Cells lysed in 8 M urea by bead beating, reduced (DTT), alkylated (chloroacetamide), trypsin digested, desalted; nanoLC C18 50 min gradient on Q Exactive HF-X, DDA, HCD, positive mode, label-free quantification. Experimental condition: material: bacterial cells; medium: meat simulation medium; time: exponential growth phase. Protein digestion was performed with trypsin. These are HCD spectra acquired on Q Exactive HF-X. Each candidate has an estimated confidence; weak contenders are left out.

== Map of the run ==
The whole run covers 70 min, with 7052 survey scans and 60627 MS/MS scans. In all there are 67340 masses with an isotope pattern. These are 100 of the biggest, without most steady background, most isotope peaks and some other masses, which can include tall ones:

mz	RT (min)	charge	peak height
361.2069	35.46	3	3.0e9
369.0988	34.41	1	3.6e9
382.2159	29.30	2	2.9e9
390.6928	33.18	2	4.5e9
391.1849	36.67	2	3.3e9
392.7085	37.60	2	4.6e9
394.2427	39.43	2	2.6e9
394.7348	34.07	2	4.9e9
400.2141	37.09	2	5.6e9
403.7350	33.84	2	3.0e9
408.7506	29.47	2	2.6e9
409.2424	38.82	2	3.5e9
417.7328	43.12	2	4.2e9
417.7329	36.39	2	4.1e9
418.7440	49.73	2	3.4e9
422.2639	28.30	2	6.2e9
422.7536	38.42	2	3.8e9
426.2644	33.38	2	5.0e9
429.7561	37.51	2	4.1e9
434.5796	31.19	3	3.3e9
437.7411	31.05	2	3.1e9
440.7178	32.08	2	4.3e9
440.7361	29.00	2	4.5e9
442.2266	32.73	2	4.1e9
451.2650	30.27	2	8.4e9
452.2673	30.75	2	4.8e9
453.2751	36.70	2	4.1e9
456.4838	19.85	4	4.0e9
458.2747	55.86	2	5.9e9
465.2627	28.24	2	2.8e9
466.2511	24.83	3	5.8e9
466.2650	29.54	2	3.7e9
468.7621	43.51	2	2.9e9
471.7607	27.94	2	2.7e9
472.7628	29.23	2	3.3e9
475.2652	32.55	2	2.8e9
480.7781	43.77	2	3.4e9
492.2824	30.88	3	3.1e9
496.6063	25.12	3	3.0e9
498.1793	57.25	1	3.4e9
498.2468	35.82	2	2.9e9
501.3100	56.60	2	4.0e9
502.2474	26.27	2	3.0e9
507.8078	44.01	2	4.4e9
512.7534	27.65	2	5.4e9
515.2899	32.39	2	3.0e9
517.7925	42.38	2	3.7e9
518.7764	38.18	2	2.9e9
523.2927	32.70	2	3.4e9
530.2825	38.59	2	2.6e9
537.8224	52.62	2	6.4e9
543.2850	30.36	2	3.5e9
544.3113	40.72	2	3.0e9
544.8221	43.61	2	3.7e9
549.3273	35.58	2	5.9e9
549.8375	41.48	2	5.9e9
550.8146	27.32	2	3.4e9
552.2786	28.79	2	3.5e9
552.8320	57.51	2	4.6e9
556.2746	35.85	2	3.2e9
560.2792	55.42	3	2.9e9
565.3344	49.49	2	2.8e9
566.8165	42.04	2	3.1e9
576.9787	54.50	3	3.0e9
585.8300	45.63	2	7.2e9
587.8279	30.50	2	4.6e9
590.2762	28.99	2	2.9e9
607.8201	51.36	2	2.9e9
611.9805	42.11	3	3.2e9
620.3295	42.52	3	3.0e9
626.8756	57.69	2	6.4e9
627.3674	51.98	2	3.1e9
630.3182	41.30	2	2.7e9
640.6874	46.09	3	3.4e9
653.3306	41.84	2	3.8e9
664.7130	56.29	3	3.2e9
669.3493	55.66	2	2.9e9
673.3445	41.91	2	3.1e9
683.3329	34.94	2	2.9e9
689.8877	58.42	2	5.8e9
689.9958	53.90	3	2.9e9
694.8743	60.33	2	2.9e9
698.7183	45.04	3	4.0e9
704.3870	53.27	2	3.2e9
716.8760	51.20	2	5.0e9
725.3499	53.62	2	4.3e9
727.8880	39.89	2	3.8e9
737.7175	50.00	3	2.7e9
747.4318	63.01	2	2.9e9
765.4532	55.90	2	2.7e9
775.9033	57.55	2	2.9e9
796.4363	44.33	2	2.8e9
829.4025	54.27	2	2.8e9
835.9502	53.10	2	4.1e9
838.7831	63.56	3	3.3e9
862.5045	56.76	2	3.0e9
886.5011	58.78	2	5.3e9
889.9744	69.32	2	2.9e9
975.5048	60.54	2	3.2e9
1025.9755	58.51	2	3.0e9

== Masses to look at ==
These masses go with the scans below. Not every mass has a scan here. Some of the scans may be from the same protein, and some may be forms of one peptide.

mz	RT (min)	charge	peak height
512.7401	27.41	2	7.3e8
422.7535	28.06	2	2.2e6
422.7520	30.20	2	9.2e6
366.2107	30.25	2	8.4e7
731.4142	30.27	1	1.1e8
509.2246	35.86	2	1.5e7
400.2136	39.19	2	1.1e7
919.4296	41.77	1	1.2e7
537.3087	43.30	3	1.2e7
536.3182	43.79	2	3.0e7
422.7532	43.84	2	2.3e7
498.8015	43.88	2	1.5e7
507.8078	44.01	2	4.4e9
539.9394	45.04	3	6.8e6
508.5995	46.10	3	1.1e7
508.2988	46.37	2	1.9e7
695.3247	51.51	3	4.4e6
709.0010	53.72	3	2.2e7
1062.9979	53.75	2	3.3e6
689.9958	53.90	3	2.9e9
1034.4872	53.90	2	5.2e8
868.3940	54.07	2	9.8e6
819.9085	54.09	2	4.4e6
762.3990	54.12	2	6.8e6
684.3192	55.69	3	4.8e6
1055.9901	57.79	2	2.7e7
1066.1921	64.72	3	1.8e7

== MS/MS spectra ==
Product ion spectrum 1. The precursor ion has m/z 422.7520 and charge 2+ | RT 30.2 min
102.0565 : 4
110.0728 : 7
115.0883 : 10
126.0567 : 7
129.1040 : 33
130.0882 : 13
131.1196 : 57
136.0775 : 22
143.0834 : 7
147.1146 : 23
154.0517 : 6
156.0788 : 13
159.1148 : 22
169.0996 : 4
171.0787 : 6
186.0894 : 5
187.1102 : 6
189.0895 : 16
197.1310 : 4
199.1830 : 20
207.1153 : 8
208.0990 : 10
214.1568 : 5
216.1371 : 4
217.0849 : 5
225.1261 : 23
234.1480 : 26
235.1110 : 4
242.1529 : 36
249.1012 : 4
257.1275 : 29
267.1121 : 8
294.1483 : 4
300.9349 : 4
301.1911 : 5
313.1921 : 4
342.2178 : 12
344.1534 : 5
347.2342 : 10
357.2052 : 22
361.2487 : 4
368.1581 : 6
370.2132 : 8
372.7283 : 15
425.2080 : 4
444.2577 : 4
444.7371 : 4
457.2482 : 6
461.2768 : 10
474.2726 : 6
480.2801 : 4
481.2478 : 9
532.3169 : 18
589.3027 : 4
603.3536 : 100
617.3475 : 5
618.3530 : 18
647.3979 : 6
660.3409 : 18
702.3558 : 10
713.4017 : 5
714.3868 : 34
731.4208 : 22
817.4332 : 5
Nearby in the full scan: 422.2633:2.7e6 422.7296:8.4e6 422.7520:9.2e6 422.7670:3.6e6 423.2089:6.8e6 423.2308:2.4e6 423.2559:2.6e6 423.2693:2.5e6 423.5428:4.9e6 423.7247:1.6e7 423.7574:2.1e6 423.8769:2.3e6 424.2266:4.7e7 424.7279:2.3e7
Peptide: LQAANISK
Estimated confidence: almost certain
Matched peaks: 147.11 = y1, 234.15 = y2, 347.23 = y3, 461.28 = y4, 532.32 = y5, 603.35 = y6, 731.42 = y7, 242.15 = b2, 313.19 = b3, 129.10 = y1-H2O, 130.09 = y1-NH3, 216.14 = y2-H2O, 713.40 = y7-H2O, 714.39 = y7-NH3, 357.21 = y7-H2O 2+, 225.13 = b2-NH3, 481.25 = b5-NH3, 214.16 = a2, 115.09 = int AA-CO, 143.08 = int AA, 186.09 = int AN, 257.13 = int AAN, 370.21 = int AANI

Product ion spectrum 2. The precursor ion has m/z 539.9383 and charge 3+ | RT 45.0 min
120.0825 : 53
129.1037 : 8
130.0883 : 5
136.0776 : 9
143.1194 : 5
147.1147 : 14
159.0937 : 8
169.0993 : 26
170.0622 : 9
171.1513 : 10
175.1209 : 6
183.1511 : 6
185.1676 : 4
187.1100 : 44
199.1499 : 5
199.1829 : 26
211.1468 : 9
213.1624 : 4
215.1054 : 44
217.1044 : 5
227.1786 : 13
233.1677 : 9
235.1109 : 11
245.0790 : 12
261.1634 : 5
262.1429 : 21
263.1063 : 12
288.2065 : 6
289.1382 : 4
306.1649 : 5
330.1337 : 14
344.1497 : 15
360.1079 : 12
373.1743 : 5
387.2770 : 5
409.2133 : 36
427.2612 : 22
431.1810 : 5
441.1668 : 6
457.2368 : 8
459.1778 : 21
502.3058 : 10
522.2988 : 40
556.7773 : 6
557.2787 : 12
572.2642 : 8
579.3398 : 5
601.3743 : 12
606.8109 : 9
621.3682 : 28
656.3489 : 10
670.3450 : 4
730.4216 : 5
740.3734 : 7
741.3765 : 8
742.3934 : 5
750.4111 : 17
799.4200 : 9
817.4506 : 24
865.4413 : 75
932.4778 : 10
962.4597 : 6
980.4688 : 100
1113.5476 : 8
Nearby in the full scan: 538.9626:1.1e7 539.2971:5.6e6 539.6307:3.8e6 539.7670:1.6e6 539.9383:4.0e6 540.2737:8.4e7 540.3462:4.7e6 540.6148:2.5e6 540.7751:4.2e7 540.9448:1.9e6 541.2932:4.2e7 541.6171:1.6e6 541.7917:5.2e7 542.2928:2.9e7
Peptide: unassigned

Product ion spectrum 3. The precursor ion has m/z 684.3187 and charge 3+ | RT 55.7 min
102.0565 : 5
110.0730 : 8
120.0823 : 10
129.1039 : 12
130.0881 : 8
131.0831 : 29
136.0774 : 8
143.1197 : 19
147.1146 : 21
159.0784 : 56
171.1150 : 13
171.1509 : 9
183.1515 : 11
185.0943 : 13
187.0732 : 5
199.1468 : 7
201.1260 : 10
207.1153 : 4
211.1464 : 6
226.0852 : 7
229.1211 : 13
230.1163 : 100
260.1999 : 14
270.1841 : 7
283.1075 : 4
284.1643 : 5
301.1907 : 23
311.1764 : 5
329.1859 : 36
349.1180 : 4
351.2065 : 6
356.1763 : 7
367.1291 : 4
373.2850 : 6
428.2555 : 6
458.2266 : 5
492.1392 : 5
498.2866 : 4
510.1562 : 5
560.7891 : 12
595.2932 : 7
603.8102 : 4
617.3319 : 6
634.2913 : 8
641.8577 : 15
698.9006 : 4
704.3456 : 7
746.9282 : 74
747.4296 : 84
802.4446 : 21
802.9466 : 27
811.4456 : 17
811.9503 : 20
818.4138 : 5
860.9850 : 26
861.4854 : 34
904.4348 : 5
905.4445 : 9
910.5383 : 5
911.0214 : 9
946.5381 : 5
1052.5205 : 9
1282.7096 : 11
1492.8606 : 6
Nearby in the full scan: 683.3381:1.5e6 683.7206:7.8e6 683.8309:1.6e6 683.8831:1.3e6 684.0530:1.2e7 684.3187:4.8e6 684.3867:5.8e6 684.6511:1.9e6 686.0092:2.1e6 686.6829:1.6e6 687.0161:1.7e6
Peptide: ENGEDVFAHFSAIQ[-17.0265]GDGFK
Estimated confidence: less likely
Matched peaks: 147.11 = y1, 351.21 = y3, 634.29 = y6, 818.41 = y8, 905.44 = y9, 1052.52 = y10, 595.29 = y11 2+, 704.35 = y13 2+, 904.43 = y17 2+, 129.10 = y1-H2O, 130.09 = y1-NH3, 226.09 = b2-H2O, 283.11 = b3-H2O, 102.06 = a1, 110.07 = H immonium, 120.08 = F immonium

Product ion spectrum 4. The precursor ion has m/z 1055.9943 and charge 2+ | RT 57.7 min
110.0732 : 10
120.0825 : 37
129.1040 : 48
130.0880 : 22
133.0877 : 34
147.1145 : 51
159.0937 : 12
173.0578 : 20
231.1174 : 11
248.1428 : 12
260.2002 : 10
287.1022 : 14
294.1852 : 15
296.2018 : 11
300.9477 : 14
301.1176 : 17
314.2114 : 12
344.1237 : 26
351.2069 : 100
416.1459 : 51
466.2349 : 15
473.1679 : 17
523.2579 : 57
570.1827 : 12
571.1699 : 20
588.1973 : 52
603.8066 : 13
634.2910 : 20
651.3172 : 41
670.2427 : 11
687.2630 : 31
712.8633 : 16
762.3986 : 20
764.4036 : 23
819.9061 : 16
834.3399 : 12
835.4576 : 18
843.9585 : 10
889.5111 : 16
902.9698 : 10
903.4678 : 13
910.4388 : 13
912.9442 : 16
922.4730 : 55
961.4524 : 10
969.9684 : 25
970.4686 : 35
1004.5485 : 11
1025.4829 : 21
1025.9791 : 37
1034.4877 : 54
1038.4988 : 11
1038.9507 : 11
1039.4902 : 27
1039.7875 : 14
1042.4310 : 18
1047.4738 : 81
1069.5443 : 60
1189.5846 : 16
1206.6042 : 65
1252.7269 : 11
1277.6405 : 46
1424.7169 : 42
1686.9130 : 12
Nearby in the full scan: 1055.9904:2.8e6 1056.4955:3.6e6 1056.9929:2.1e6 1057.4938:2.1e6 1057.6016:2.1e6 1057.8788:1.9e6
Peptide: [+43.0058]-ENGEDVFAHFSAIQGDGFK
Estimated confidence: highly likely
Matched peaks: 147.11 = y1, 294.19 = y2, 351.21 = y3, 466.23 = y4, 523.26 = y5, 651.32 = y6, 764.40 = y7, 922.47 = y9, 1069.54 = y10, 1206.60 = y11, 603.81 = y11 2+, 1277.64 = y12, 1424.72 = y13, 712.86 = y13 2+, 762.40 = y14 2+, 819.91 = y15 2+, 912.94 = y17 2+, 969.97 = y18 2+, 173.06 = b1, 287.10 = b2, 344.12 = b3, 473.17 = b4, 588.20 = b5, 687.26 = b6, 834.34 = b7, 1042.43 = b9, 129.10 = y1-H2O, 130.09 = y1-NH3, 634.29 = y6-NH3, 1189.58 = y11-NH3, 961.45 = y18-NH3 2+, 570.18 = b5-H2O, 571.17 = b5-NH3, 670.24 = b6-NH3, 1047.47 = parent-NH3 2+, 301.12 = int NGE, 416.15 = int NGED, 110.07 = H immonium, 120.08 = F immonium, 970.47 = y18 2+ M+1

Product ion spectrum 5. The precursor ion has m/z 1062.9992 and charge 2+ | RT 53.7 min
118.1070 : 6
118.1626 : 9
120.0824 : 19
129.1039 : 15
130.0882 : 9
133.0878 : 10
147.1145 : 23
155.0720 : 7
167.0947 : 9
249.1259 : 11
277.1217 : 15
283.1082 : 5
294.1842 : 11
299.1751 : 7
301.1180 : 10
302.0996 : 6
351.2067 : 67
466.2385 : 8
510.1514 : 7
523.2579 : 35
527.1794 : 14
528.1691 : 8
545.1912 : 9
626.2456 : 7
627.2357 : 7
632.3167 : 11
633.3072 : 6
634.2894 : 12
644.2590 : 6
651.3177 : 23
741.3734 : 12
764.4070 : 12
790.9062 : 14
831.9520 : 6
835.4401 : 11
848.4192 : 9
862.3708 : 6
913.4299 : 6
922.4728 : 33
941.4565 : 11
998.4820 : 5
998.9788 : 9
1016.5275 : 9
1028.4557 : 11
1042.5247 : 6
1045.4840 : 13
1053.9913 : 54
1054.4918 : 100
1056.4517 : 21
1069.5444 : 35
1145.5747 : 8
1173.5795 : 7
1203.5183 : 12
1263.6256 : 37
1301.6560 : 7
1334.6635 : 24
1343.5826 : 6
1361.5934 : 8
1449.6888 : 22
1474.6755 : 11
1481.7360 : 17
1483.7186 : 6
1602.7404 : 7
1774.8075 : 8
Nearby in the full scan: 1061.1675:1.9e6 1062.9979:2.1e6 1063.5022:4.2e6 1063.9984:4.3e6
Relative to scan 4, this peptide measures about 14.01 Da heavier. Shared peaks include that scan's y2, y3, y4, y5, y6, y7, y9 and y10. Shifted by that mass: that scan's b2 to 301.12 (b3 here), b9 to 1056.45.
Peptide: ENGEDVFAH[+57.0215]FSAIQGDGFK
Estimated confidence: highly likely
Matched peaks: 147.11 = y1, 294.18 = y2, 351.21 = y3, 466.24 = y4, 523.26 = y5, 651.32 = y6, 764.41 = y7, 835.44 = y8, 922.47 = y9, 1069.54 = y10, 1263.63 = y11, 632.32 = y11 2+, 1334.66 = y12, 1481.74 = y13, 741.37 = y13 2+, 790.91 = y14 2+, 848.42 = y15 2+, 941.46 = y17 2+, 998.48 = y18 2+, 301.12 = b3, 545.19 = b5, 644.26 = b6, 862.37 = b8, 1056.45 = b9, 1203.52 = b10, 1361.59 = b12, 1474.68 = b13, 1602.74 = b14, 129.10 = y1-H2O, 130.09 = y1-NH3, 633.31 = y6-H2O, 634.29 = y6-NH3, 283.11 = b3-H2O, 527.18 = b5-H2O, 528.17 = b5-NH3, 626.25 = b6-H2O, 627.24 = b6-NH3, 1343.58 = b12-H2O, 1028.46 = a9, 1053.99 = parent-H2O 2+, 1054.49 = parent-NH3 2+, 299.18 = int IQG, 302.10 = int GED, 120.08 = F immonium, 998.98 = y18 2+ M+1

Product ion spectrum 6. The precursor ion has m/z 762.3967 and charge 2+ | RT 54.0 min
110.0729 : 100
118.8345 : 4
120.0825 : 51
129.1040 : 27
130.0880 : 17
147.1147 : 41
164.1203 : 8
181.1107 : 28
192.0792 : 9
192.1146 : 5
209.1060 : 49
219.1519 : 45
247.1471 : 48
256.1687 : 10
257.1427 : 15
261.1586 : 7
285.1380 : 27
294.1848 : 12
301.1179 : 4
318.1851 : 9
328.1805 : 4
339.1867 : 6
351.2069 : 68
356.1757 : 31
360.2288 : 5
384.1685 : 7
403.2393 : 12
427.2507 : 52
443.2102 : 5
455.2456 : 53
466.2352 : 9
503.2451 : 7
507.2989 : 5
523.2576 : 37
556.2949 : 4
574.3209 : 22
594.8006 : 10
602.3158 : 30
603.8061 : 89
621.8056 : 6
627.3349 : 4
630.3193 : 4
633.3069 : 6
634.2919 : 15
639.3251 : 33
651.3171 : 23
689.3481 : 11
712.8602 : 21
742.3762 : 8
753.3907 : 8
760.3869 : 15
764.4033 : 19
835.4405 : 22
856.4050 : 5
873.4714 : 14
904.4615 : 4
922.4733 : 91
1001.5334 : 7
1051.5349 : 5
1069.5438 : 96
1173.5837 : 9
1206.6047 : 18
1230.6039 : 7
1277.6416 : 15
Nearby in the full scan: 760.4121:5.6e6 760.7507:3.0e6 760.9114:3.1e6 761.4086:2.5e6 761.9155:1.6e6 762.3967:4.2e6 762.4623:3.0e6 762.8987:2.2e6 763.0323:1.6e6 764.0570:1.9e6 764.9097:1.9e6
Against scan 4, the neutral mass is about 587.20 Da lighter. Shared peaks include that scan's y6, y7, y9, y10, y11, y11 2+, y12 and y13 2+. Moved by the same mass: that scan's b7 to 247.15 (b2 here), b9 to 455.25 (b4 here).
Peptide: VFAHFSAIQGDGFK
Estimated confidence: almost certain
Matched peaks: 147.11 = y1, 294.18 = y2, 351.21 = y3, 466.24 = y4, 523.26 = y5, 651.32 = y6, 764.40 = y7, 835.44 = y8, 922.47 = y9, 1069.54 = y10, 1206.60 = y11, 603.81 = y11 2+, 1277.64 = y12, 639.33 = y12 2+, 712.86 = y13 2+, 247.15 = b2, 318.19 = b3, 455.25 = b4, 602.32 = b5, 689.35 = b6, 760.39 = b7, 873.47 = b8, 1001.53 = b9, 1173.58 = b11, 1230.60 = b12, 129.10 = y1-H2O, 130.09 = y1-NH3, 633.31 = y6-H2O, 634.29 = y6-NH3, 904.46 = y9-H2O, 1051.53 = y10-H2O, 594.80 = y11-H2O 2+, 630.32 = y12-H2O 2+, 742.38 = b7-H2O, 219.15 = a2, 427.25 = a4, 574.32 = a5, 753.39 = parent-H2O 2+, 181.11 = int AH-CO, 209.11 = int AH, 257.14 = int HF-CO, 285.14 = int HF, 301.12 = int QGD, 356.18 = int FAH, 443.21 = int AHFS, 503.25 = int FAHF, 110.07 = H immonium, 120.08 = F immonium

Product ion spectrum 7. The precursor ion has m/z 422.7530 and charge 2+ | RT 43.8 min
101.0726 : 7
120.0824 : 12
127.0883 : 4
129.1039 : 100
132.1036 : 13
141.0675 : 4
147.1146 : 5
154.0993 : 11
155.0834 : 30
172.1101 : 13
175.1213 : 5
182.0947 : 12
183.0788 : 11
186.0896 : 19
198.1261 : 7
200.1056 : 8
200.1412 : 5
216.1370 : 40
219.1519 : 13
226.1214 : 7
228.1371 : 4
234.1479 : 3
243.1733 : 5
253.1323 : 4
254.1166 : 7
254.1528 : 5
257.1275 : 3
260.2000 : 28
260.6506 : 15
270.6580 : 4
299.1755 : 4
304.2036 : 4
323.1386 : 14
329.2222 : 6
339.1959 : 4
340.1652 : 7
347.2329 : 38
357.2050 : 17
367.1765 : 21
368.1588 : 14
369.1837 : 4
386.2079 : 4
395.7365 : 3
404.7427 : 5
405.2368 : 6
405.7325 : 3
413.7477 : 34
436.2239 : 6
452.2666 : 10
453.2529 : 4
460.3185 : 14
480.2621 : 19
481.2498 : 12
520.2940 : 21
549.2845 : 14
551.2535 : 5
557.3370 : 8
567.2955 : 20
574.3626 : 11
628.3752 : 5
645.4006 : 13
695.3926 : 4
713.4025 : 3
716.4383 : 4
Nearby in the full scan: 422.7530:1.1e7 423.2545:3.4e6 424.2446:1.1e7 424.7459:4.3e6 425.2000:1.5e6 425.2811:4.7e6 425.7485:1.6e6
Peptide: QAANISKL
Estimated confidence: almost certain
Matched peaks: 132.10 = y1, 260.20 = y2, 347.23 = y3, 460.32 = y4, 574.36 = y5, 645.40 = y6, 716.44 = y7, 200.11 = b2, 713.40 = b7, 357.21 = b7 2+, 243.17 = y2-NH3, 329.22 = y3-H2O, 557.34 = y5-NH3, 628.38 = y6-NH3, 182.09 = b2-H2O, 183.08 = b2-NH3, 253.13 = b3-H2O, 254.12 = b3-NH3, 367.18 = b4-H2O, 368.16 = b4-NH3, 480.26 = b5-H2O, 481.25 = b5-NH3, 567.30 = b6-H2O, 695.39 = b7-H2O, 101.07 = a1, 172.11 = a2, 413.75 = parent-H2O 2+, 186.09 = int AN, 198.13 = int SK-H2O, 200.14 = int NI-CO, 216.14 = int SK, 228.14 = int NI, 257.13 = int AAN, 299.18 = int ANI, 386.21 = int ANIS

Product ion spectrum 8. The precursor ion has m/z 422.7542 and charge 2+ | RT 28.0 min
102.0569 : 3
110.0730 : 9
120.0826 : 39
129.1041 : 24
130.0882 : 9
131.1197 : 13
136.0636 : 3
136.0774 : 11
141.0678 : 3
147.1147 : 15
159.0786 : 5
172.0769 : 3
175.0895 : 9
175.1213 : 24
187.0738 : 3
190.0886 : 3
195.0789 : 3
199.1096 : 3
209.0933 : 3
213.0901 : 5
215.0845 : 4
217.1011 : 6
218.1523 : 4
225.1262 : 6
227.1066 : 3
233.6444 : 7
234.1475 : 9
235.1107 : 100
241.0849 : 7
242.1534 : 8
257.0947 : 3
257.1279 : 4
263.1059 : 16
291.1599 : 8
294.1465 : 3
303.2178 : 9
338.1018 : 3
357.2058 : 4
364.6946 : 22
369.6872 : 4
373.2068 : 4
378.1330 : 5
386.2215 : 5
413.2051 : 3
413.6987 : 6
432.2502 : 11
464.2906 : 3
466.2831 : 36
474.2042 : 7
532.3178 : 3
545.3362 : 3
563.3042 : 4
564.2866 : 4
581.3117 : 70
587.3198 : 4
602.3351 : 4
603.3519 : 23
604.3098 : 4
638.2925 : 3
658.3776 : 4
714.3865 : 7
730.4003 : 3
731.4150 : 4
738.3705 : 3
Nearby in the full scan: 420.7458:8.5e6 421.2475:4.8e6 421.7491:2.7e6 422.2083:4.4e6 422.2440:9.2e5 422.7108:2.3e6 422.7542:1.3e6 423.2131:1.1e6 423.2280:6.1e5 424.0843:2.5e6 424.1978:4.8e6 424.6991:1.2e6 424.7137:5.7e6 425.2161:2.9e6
The same precursor as scan 1, but 2 min earlier. Recurring here: that scan's b2, y1, y2, y5, y6 and y7.
Peptide: LQAANISK
Estimated confidence: highly likely
Matched peaks: 147.11 = y1, 234.15 = y2, 532.32 = y5, 603.35 = y6, 731.42 = y7, 242.15 = b2, 129.10 = y1-H2O, 130.09 = y1-NH3, 714.39 = y7-NH3, 357.21 = y7-H2O 2+, 225.13 = b2-NH3

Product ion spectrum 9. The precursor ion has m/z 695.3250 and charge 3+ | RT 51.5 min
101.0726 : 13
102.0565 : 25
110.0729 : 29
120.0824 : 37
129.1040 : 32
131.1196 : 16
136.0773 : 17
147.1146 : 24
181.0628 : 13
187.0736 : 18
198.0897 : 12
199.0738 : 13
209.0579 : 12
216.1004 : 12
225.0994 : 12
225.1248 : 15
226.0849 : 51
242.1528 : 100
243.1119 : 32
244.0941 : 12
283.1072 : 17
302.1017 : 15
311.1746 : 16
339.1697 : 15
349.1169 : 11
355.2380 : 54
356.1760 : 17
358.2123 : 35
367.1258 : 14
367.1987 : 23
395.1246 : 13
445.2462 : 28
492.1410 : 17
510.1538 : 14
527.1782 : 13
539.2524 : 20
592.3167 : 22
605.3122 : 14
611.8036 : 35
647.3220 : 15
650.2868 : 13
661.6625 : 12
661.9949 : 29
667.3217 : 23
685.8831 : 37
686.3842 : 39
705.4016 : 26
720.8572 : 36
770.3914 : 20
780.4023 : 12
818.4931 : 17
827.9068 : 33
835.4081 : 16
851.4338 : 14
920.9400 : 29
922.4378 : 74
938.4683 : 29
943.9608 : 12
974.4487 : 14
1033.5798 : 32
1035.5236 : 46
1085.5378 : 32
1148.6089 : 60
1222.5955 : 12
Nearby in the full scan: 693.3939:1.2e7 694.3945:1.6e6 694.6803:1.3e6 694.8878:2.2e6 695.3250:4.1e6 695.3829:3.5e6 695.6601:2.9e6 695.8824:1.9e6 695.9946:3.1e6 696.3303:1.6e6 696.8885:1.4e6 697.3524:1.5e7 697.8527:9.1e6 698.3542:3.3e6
Peptide: unidentified

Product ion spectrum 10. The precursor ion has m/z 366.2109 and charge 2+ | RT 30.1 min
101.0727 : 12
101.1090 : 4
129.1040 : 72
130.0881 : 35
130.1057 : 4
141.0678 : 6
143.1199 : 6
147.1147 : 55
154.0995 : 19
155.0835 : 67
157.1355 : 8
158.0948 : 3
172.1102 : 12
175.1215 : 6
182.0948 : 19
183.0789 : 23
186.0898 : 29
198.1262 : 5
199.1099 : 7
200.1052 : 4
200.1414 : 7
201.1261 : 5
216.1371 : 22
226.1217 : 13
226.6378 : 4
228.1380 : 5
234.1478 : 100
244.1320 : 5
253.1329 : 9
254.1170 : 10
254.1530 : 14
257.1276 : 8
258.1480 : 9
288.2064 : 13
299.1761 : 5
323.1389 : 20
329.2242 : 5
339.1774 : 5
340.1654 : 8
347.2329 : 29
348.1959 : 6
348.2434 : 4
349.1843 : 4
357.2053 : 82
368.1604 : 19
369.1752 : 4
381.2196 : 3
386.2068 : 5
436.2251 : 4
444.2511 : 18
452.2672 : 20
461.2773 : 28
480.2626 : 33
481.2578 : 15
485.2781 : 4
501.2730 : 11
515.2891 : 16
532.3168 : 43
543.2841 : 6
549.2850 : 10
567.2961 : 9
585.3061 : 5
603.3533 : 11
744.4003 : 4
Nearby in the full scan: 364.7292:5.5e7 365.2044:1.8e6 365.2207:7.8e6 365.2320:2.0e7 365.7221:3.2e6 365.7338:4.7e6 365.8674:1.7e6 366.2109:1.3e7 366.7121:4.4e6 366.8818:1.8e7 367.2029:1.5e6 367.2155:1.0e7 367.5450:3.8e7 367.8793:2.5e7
Compared with scan 1, this peptide measures about 113.08 Da lighter. Recurring here: that scan's y1, y2, y3, y4, y5 and y6. Moved by the same mass: scan 1's b3 to 200.11 (b2 here).
Peptide: QAANISK
Estimated confidence: almost certain
Matched peaks: 147.11 = y1, 234.15 = y2, 347.23 = y3, 461.28 = y4, 532.32 = y5, 603.35 = y6, 200.11 = b2, 585.31 = b6, 129.10 = y1-H2O, 130.09 = y1-NH3, 216.14 = y2-H2O, 329.22 = y3-H2O, 444.25 = y4-NH3, 515.29 = y5-NH3, 258.15 = y5-NH3 2+, 182.09 = b2-H2O, 183.08 = b2-NH3, 253.13 = b3-H2O, 254.12 = b3-NH3, 368.16 = b4-NH3, 480.26 = b5-H2O, 567.30 = b6-H2O, 101.07 = a1, 172.11 = a2, 357.21 = parent-H2O 2+, 158.09 = int AN-CO, 186.09 = int AN, 200.14 = int NI-CO, 201.13 = int IS, 228.14 = int NI, 257.13 = int AAN, 299.18 = int ANI, 386.21 = int ANIS, 101.11 = K immonium, 130.11 = y1-H2O M+1

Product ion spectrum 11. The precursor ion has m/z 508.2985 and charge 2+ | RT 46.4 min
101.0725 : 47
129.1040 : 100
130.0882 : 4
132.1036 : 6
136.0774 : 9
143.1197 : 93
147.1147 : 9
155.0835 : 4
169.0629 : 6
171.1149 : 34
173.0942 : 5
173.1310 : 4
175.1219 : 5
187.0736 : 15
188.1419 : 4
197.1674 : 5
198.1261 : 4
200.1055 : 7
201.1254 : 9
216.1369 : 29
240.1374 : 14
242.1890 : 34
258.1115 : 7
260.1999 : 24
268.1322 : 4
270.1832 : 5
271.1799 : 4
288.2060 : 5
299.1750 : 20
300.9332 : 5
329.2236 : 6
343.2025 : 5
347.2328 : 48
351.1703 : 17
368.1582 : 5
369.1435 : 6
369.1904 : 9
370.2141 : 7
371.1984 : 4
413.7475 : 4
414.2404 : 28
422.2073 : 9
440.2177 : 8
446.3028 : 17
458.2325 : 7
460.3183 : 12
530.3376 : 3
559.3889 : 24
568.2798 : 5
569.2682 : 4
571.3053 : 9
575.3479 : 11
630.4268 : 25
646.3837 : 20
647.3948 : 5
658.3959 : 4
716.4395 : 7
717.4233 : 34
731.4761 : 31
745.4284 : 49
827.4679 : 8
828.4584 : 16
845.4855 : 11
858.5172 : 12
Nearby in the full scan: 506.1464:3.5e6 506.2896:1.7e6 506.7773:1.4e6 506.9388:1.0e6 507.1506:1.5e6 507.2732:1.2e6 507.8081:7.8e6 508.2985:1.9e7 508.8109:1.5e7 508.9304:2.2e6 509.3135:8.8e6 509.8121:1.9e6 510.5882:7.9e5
Against scan 7, the neutral mass is about 171.09 Da heavier. Recurring here: scan 7's y1, y2, y3 and y4.
Peptide: GLQAAN[+0.9840]ISKL
Estimated confidence: almost certain
Matched peaks: 132.10 = y1, 260.20 = y2, 347.23 = y3, 460.32 = y4, 575.35 = y5, 646.38 = y6, 717.42 = y7, 845.49 = y8, 171.11 = b2, 299.18 = b3, 370.21 = b4, 242.19 = y2-H2O, 329.22 = y3-H2O, 827.47 = y8-H2O, 828.46 = y8-NH3, 414.24 = y8-H2O 2+, 143.12 = a2, 271.18 = a3, 258.11 = int AAN[+0.9840], 371.20 = int AAN[+0.9840]I, 101.07 = Q immonium

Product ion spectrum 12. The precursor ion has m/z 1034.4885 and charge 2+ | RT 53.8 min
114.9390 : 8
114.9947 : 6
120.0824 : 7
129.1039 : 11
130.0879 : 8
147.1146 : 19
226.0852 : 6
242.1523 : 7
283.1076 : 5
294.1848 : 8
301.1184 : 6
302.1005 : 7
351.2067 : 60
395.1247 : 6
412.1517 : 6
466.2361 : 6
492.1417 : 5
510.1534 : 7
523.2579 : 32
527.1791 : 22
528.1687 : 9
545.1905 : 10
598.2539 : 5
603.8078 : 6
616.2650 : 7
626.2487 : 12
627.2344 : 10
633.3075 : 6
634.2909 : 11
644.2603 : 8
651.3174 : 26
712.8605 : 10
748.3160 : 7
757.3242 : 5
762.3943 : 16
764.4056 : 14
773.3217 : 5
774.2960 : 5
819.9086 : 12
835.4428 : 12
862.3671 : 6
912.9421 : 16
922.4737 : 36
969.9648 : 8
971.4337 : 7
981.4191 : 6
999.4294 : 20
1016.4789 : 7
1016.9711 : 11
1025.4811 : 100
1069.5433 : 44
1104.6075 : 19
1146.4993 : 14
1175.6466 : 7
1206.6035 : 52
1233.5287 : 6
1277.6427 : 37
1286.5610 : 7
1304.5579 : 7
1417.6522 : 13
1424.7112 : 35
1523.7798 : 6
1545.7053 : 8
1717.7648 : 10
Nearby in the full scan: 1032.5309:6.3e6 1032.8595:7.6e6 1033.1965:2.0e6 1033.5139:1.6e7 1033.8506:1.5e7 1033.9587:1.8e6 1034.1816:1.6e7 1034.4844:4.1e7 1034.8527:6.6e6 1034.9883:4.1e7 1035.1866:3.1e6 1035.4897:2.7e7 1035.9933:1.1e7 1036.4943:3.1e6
Relative to scan 4, this peptide measures about 43.01 Da lighter. Recurring here: scan 4's y11 2+, y12, y13, y13 2+, y14 2+, y15 2+, y17 2+ and y18 2+. Moved by the same mass: scan 4's b3 to 301.12, b5 to 545.19, b6 to 644.26, b9 to 999.43.
Peptide: ENGEDVFAHFSAIQGDGFK
Estimated confidence: almost certain
Matched peaks: 147.11 = y1, 294.18 = y2, 351.21 = y3, 466.24 = y4, 523.26 = y5, 651.32 = y6, 764.41 = y7, 835.44 = y8, 922.47 = y9, 1069.54 = y10, 1206.60 = y11, 603.81 = y11 2+, 1277.64 = y12, 1424.71 = y13, 712.86 = y13 2+, 1523.78 = y14, 762.39 = y14 2+, 819.91 = y15 2+, 912.94 = y17 2+, 969.96 = y18 2+, 301.12 = b3, 545.19 = b5, 644.26 = b6, 862.37 = b8, 999.43 = b9, 1146.50 = b10, 1233.53 = b11, 1417.65 = b13, 1545.71 = b14, 1717.76 = b16, 129.10 = y1-H2O, 130.09 = y1-NH3, 633.31 = y6-H2O, 634.29 = y6-NH3, 226.09 = b2-H2O, 283.11 = b3-H2O, 412.15 = b4-H2O, 527.18 = b5-H2O, 528.17 = b5-NH3, 626.25 = b6-H2O, 627.23 = b6-NH3, 773.32 = b7-H2O, 774.30 = b7-NH3, 981.42 = b9-H2O, 1286.56 = b12-H2O, 616.27 = a6, 971.43 = a9, 1025.48 = parent-H2O 2+, 242.15 = int IQ, 302.10 = int GED, 120.08 = F immonium

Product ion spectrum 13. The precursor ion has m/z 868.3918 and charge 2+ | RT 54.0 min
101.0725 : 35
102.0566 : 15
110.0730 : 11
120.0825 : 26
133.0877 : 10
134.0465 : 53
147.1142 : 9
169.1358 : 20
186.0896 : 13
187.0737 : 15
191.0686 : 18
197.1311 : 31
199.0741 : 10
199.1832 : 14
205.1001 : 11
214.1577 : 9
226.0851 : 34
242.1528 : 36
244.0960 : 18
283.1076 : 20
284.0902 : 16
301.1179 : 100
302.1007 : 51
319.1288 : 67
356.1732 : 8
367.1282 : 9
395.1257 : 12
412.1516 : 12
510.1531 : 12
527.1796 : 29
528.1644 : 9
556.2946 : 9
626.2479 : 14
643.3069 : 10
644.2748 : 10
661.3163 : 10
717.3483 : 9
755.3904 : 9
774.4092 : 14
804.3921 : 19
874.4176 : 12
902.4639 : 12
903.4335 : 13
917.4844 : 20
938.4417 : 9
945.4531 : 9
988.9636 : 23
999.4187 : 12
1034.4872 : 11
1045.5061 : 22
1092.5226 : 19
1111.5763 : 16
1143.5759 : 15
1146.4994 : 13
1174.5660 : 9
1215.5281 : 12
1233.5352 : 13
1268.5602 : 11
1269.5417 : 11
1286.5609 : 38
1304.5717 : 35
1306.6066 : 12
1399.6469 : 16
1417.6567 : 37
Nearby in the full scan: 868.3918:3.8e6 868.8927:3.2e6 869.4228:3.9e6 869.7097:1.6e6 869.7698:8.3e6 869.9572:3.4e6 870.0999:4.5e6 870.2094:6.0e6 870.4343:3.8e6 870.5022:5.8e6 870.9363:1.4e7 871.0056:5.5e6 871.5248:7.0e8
Against scan 12, the neutral mass is about 332.19 Da lighter. Recurring here: scan 12's b3, b10, b11 and b13. Shifted by that mass: that scan's y4 to 134.05 (y1 here), y5 to 191.07 (y2 here), y6 to 319.13 (y3 here), y11 to 874.42 (y8 here), y12 to 945.45 (y9 here).
Peptide: ENGEDVFAHFSAIQGD
Estimated confidence: almost certain
Matched peaks: 134.05 = y1, 191.07 = y2, 319.13 = y3, 874.42 = y8, 945.45 = y9, 1092.52 = y10, 244.10 = b2, 301.12 = b3, 1146.50 = b10, 1233.54 = b11, 1304.57 = b12, 1417.66 = b13, 302.10 = y3-NH3, 1174.57 = y11-NH3, 226.09 = b2-H2O, 283.11 = b3-H2O, 284.09 = b3-NH3, 412.15 = b4-H2O, 527.18 = b5-H2O, 528.16 = b5-NH3, 626.25 = b6-H2O, 1215.53 = b11-H2O, 1286.56 = b12-H2O, 644.27 = b12-NH3 2+, 1399.65 = b13-H2O, 102.06 = a1, 186.09 = int QG, 187.07 = int GE, 214.16 = int IQ-CO, 242.15 = int IQ, 356.17 = int FAH, 101.07 = Q immonium, 110.07 = H immonium, 120.08 = F immonium

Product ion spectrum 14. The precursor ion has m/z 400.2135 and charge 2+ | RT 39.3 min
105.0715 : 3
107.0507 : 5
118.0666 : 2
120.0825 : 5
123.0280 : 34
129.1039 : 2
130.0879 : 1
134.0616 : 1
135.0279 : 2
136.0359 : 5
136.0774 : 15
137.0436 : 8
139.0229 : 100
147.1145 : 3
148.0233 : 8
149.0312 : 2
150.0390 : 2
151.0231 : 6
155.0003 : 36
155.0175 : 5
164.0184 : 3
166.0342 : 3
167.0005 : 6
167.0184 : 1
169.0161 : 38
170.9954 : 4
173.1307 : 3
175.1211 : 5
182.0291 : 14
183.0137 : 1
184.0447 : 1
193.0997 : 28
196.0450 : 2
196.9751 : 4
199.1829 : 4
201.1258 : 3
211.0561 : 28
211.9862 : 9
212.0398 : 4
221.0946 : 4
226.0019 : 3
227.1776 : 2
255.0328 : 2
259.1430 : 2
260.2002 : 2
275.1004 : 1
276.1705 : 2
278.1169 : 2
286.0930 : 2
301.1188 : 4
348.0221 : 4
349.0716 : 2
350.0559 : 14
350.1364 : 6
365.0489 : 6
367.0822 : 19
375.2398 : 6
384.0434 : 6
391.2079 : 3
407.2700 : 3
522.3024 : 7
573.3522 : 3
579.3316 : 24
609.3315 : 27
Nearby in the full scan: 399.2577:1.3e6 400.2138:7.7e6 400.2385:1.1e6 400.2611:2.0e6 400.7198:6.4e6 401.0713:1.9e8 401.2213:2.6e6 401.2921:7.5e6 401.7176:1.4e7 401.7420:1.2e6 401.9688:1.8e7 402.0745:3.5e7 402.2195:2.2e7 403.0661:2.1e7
Peptide: GYGFVTR
Estimated confidence: almost certain
Matched peaks: 175.12 = y1, 276.17 = y2, 375.24 = y3, 579.33 = y5, 221.09 = b2, 278.12 = b3, 259.14 = y2-NH3, 193.10 = a2, 391.21 = parent-H2O 2+, 120.08 = F immonium, 136.08 = Y immonium

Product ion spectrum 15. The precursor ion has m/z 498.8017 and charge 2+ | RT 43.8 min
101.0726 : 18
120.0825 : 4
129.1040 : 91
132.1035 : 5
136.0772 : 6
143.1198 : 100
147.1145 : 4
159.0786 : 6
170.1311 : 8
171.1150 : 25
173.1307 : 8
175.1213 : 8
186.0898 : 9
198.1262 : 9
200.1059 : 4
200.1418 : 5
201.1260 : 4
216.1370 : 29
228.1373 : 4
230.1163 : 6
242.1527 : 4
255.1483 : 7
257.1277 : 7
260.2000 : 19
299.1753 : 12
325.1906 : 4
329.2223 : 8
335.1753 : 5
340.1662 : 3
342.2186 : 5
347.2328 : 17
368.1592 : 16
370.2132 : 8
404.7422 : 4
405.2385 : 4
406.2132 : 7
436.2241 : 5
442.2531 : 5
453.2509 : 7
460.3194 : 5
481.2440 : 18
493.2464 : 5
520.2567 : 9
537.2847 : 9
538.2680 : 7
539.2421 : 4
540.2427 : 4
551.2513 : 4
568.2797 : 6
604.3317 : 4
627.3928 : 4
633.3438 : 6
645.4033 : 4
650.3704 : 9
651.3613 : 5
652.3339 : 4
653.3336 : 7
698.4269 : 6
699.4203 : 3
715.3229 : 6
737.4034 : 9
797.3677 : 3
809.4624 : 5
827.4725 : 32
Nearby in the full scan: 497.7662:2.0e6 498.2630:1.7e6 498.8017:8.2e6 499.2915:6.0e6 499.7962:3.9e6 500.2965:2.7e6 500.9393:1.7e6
Peptide: none found

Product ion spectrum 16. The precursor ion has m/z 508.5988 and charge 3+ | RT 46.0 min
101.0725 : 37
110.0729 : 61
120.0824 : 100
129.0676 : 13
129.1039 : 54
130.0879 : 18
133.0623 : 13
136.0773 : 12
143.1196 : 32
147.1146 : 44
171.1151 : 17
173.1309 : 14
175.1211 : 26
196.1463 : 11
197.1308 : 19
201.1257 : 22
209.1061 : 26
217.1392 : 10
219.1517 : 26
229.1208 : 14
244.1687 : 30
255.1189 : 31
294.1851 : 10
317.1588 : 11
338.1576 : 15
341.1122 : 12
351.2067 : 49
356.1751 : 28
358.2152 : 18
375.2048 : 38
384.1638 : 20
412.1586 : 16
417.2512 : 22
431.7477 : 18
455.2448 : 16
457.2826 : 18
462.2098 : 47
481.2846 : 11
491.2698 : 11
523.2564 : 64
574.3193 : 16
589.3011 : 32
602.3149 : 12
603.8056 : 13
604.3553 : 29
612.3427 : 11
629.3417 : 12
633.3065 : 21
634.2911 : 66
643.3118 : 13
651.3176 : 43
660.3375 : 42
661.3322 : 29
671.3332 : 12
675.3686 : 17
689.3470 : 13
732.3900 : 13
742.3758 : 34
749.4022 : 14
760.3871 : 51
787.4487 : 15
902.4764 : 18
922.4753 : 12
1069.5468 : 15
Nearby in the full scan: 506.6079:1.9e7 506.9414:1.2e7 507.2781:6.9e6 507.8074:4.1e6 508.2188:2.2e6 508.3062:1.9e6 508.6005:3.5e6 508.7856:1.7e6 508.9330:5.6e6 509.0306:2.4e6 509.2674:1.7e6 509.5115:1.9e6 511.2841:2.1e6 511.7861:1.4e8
The same neutral mass as scan 6, in a different charge state, but 8 min earlier. The peaks in common include that scan's y1, y2, y3, y5, y6, y9, y10 and y11 2+.
Peptide: VFAHFSAIQGDGFK
Estimated confidence: almost certain
Matched peaks: 147.11 = y1, 294.19 = y2, 351.21 = y3, 523.26 = y5, 651.32 = y6, 922.48 = y9, 1069.55 = y10, 603.81 = y11 2+, 455.24 = b4, 602.31 = b5, 689.35 = b6, 760.39 = b7, 129.10 = y1-H2O, 130.09 = y1-NH3, 633.31 = y6-H2O, 634.29 = y6-NH3, 317.16 = y6-H2O 2+, 671.33 = b6-H2O, 742.38 = b7-H2O, 219.15 = a2, 574.32 = a5, 732.39 = a7, 209.11 = int AH, 356.18 = int FAH, 101.07 = Q immonium, 110.07 = H immonium, 120.08 = F immonium

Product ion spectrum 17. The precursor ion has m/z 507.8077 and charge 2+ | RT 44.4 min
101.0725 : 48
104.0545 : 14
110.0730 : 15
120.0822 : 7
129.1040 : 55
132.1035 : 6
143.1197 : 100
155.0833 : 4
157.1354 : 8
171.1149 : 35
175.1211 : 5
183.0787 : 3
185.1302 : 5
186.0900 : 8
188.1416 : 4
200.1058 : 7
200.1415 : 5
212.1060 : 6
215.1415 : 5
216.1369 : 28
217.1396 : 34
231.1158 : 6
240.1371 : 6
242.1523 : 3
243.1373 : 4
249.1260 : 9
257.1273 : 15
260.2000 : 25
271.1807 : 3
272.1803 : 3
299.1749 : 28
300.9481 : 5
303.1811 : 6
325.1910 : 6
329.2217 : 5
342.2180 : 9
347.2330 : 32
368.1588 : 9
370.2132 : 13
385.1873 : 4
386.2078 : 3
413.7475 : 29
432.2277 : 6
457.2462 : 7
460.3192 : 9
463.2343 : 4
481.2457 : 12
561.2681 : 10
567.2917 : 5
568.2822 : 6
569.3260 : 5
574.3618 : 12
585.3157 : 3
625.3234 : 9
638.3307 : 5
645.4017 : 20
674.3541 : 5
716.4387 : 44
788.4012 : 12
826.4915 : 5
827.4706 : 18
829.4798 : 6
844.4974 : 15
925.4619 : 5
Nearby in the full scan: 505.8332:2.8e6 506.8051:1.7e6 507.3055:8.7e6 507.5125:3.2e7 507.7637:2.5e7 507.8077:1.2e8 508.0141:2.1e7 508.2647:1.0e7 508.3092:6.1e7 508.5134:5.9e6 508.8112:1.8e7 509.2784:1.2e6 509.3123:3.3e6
Against scan 11, this peptide measures about 0.98 Da lighter. The peaks in common include that scan's b2, b3, b4, y1, y2, y3 and y4. Moved by the same mass: that scan's y5 to 574.36, y6 to 645.40, y7 to 716.44, y8 to 844.50.
Peptide: GLQAANISKL
Estimated confidence: almost certain
Matched peaks: 132.10 = y1, 260.20 = y2, 347.23 = y3, 460.32 = y4, 574.36 = y5, 645.40 = y6, 716.44 = y7, 844.50 = y8, 171.11 = b2, 299.17 = b3, 370.21 = b4, 329.22 = y3-H2O, 826.49 = y8-H2O, 827.47 = y8-NH3, 413.75 = y8-H2O 2+, 143.12 = a2, 271.18 = a3, 342.22 = a4, 186.09 = int AN, 188.14 = int SK-CO, 200.11 = int QA, 216.14 = int SK, 242.15 = int LQ, 257.13 = int AAN, 385.19 = int QAAN, 386.21 = int ANIS, 101.07 = Q immonium
Probably mixed in: MIEFEKPNIHNIEEGAR, charge 4, m/z 507.51; its peaks: 175.12 = y1, 303.18 = y3, 432.23 = y4, 561.27 = y5, 674.35 = y6, 788.40 = y7, 925.46 = y8

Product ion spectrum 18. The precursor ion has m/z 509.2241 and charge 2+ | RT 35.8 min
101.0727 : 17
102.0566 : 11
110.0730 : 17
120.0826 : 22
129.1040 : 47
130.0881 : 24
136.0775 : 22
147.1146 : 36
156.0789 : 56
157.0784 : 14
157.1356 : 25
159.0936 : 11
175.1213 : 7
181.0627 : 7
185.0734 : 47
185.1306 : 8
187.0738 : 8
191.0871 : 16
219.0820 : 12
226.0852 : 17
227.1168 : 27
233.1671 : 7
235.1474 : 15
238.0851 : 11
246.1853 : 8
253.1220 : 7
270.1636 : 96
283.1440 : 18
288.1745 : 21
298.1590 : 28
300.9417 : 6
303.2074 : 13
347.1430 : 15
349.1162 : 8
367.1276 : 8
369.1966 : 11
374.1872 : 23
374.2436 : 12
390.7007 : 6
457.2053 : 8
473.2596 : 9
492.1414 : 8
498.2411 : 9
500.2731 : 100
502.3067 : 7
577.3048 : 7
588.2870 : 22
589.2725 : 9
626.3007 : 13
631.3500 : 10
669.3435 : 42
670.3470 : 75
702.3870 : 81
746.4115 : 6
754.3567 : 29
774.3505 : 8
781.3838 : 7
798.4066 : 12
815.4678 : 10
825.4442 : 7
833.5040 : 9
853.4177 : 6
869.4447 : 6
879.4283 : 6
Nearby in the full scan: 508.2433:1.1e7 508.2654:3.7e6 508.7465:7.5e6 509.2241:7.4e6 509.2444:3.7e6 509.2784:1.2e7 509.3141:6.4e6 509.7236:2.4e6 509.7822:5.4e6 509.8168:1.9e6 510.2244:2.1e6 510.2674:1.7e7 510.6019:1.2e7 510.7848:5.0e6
Compared with scan 13, the neutral mass is about 718.34 Da lighter. Shifted by that mass: scan 13's y8 to 156.08 (y1 here), y9 to 227.12 (y2 here), y10 to 374.19 (y3 here).
Peptide: ENGEDVFAH
Estimated confidence: almost certain
Matched peaks: 156.08 = y1, 227.12 = y2, 374.19 = y3, 473.26 = y4, 588.29 = y5, 774.35 = y7, 226.09 = b2-H2O, 102.06 = a1, 110.07 = H immonium, 120.08 = F immonium

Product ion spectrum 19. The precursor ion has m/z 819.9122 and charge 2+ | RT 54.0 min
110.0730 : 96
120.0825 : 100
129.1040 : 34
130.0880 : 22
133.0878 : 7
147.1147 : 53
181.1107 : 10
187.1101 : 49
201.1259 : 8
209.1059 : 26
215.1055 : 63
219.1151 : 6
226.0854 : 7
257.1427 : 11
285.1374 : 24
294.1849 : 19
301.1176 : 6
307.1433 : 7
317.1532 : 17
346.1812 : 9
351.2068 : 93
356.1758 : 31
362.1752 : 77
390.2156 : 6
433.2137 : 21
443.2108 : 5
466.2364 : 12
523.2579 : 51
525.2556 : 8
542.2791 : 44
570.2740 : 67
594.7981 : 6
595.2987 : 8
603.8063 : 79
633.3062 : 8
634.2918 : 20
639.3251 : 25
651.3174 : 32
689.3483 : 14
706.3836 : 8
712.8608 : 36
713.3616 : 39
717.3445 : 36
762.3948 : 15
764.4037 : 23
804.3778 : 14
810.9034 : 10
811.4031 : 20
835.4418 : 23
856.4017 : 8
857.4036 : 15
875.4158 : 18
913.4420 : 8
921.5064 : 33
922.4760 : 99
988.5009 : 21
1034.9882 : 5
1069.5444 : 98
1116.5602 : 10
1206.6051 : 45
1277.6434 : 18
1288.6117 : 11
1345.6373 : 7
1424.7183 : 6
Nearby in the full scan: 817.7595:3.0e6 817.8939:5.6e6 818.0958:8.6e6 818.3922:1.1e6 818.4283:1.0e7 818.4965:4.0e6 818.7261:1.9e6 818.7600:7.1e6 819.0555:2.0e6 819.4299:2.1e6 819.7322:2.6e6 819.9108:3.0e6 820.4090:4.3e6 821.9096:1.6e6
Relative to scan 6, this peptide measures about 115.03 Da heavier. The two peak together, so the shorter may have broken off the longer in the ion source. Recurring here: that scan's y8, y9, y10, y11, y11 2+, y12, y12 2+ and y13 2+. Moved by the same mass: that scan's b2 to 362.18 (b3 here), b3 to 433.21 (b4 here), b4 to 570.27 (b5 here), b5 to 717.34 (b6 here), b6 to 804.38 (b7 here).
Peptide: DVFAHFSAIQGDGFK
Estimated confidence: almost certain
Matched peaks: 147.11 = y1, 294.18 = y2, 351.21 = y3, 466.24 = y4, 523.26 = y5, 651.32 = y6, 764.40 = y7, 835.44 = y8, 922.48 = y9, 1069.54 = y10, 1206.61 = y11, 603.81 = y11 2+, 1277.64 = y12, 639.33 = y12 2+, 1424.72 = y13, 712.86 = y13 2+, 762.39 = y14 2+, 215.11 = b2, 362.18 = b3, 433.21 = b4, 570.27 = b5, 717.34 = b6, 804.38 = b7, 875.42 = b8, 988.50 = b9, 1116.56 = b10, 1288.61 = b12, 1345.64 = b13, 129.10 = y1-H2O, 130.09 = y1-NH3, 633.31 = y6-H2O, 634.29 = y6-NH3, 594.80 = y11-H2O 2+, 595.30 = y11-NH3 2+, 857.40 = b8-H2O, 187.11 = a2, 542.28 = a5, 689.35 = a6, 810.90 = parent-H2O 2+, 811.40 = parent-NH3 2+, 181.11 = int AH-CO, 209.11 = int AH, 219.12 = int FA, 257.14 = int HF-CO, 285.14 = int HF, 301.12 = int QGD, 356.18 = int FAH, 443.21 = int AHFS, 110.07 = H immonium, 120.08 = F immonium, 713.36 = y13 2+ M+1

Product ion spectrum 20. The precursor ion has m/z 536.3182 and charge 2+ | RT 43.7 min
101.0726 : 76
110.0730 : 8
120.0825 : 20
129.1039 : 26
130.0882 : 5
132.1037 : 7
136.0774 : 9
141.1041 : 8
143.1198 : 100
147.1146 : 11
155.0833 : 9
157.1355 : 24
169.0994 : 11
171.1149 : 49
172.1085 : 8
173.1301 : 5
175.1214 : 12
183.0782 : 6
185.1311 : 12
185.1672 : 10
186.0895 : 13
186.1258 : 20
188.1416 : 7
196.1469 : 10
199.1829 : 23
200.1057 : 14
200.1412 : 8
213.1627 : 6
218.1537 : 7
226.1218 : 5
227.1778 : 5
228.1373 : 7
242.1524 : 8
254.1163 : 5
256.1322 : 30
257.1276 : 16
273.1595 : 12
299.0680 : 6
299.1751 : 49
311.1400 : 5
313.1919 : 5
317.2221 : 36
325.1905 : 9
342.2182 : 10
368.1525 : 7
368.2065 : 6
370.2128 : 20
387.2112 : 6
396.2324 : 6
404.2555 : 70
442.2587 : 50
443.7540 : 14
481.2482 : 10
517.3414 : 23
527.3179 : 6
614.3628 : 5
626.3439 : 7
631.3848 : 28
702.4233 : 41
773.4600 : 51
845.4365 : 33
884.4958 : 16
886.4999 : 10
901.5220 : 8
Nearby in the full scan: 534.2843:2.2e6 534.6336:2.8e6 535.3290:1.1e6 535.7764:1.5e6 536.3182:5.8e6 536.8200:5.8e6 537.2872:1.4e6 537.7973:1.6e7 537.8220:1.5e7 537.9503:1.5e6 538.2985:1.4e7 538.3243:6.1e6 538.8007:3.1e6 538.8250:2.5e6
Against scan 17, the neutral mass is about 57.02 Da heavier. Recurring here: that scan's b2, b3, b4 and y1. Shifted by that mass: that scan's y2 to 317.22, y3 to 404.26, y4 to 517.34, y5 to 631.38, y6 to 702.42.
Peptide: GLQAANISK[+57.0215]L
Estimated confidence: highly likely
Matched peaks: 132.10 = y1, 317.22 = y2, 404.26 = y3, 517.34 = y4, 631.38 = y5, 702.42 = y6, 773.46 = y7, 901.52 = y8, 171.11 = b2, 299.18 = b3, 370.21 = b4, 614.36 = y5-NH3, 884.50 = y8-NH3, 442.26 = y8-H2O 2+, 143.12 = a2, 342.22 = a4, 527.32 = parent-H2O 2+, 172.11 = int QA-CO, 186.09 = int AN, 200.11 = int QA, 200.14 = int NI-CO, 228.14 = int NI, 242.15 = int LQ, 257.13 = int AAN, 273.16 = int SK[+57.0215], 313.19 = int LQA, 101.07 = Q immonium

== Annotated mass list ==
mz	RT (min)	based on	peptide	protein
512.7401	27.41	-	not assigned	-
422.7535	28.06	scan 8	LQAANISK	Cold-shock protein (A0AB35G037)
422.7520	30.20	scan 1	LQAANISK	Cold-shock protein (A0AB35G037)
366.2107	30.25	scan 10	QAANISK	Cold-shock protein (A0AB35G037)
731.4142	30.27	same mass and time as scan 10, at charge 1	QAANISK	Cold-shock protein (A0AB35G037)
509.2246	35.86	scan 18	ENGEDVFAH	Cold-shock protein (A0AB35G037)
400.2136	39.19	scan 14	GYGFVTR	Cold-shock protein (A0AB35G037)
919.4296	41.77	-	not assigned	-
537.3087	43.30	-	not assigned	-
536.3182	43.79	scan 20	GLQAANISK[+57.0215]L	Cold-shock protein (A0AB35G037)
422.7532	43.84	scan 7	QAANISKL	Cold-shock protein (A0AB35G037)
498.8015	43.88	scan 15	not assigned	-
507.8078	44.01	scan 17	GLQAANISKL	Cold-shock protein (A0AB35G037)
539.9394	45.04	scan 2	not assigned	-
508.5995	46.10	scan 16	VFAHFSAIQGDGFK	Cold-shock protein (A0AB35G037)
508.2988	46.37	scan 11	GLQAAN[+0.9840]ISKL	Cold-shock protein (A0AB35G037)
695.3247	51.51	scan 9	not assigned	-
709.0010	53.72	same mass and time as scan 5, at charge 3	ENGEDVFAH[+57.0215]FSAIQGDGFK	Cold-shock protein (A0AB35G037)
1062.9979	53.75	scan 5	ENGEDVFAH[+57.0215]FSAIQGDGFK	Cold-shock protein (A0AB35G037)
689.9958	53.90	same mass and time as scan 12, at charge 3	ENGEDVFAHFSAIQGDGFK	Cold-shock protein (A0AB35G037)
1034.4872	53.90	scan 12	ENGEDVFAHFSAIQGDGFK	Cold-shock protein (A0AB35G037)
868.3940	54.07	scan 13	ENGEDVFAHFSAIQGD	Cold-shock protein (A0AB35G037)
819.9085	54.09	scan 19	DVFAHFSAIQGDGFK	Cold-shock protein (A0AB35G037)
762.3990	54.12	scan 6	VFAHFSAIQGDGFK	Cold-shock protein (A0AB35G037)
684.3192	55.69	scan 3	ENGEDVFAHFSAIQ[-17.0265]GDGFK (only a guess)	Cold-shock protein (A0AB35G037), if the peptide is right
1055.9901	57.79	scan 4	[+43.0058]-ENGEDVFAHFSAIQGDGFK	Cold-shock protein (A0AB35G037)
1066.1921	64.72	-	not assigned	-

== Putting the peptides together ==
- Scans 1, 4, 5, 6, 7, 8, 10, 11, 12, 13, 14, 16, 17, 18, 19 and 20: 10 peptides of Cold-shock protein (KII88_07250, A0AB35G037). These scans cover residues 14-39 and 57-66 of its 66 residues. Scan 3 may belong here too.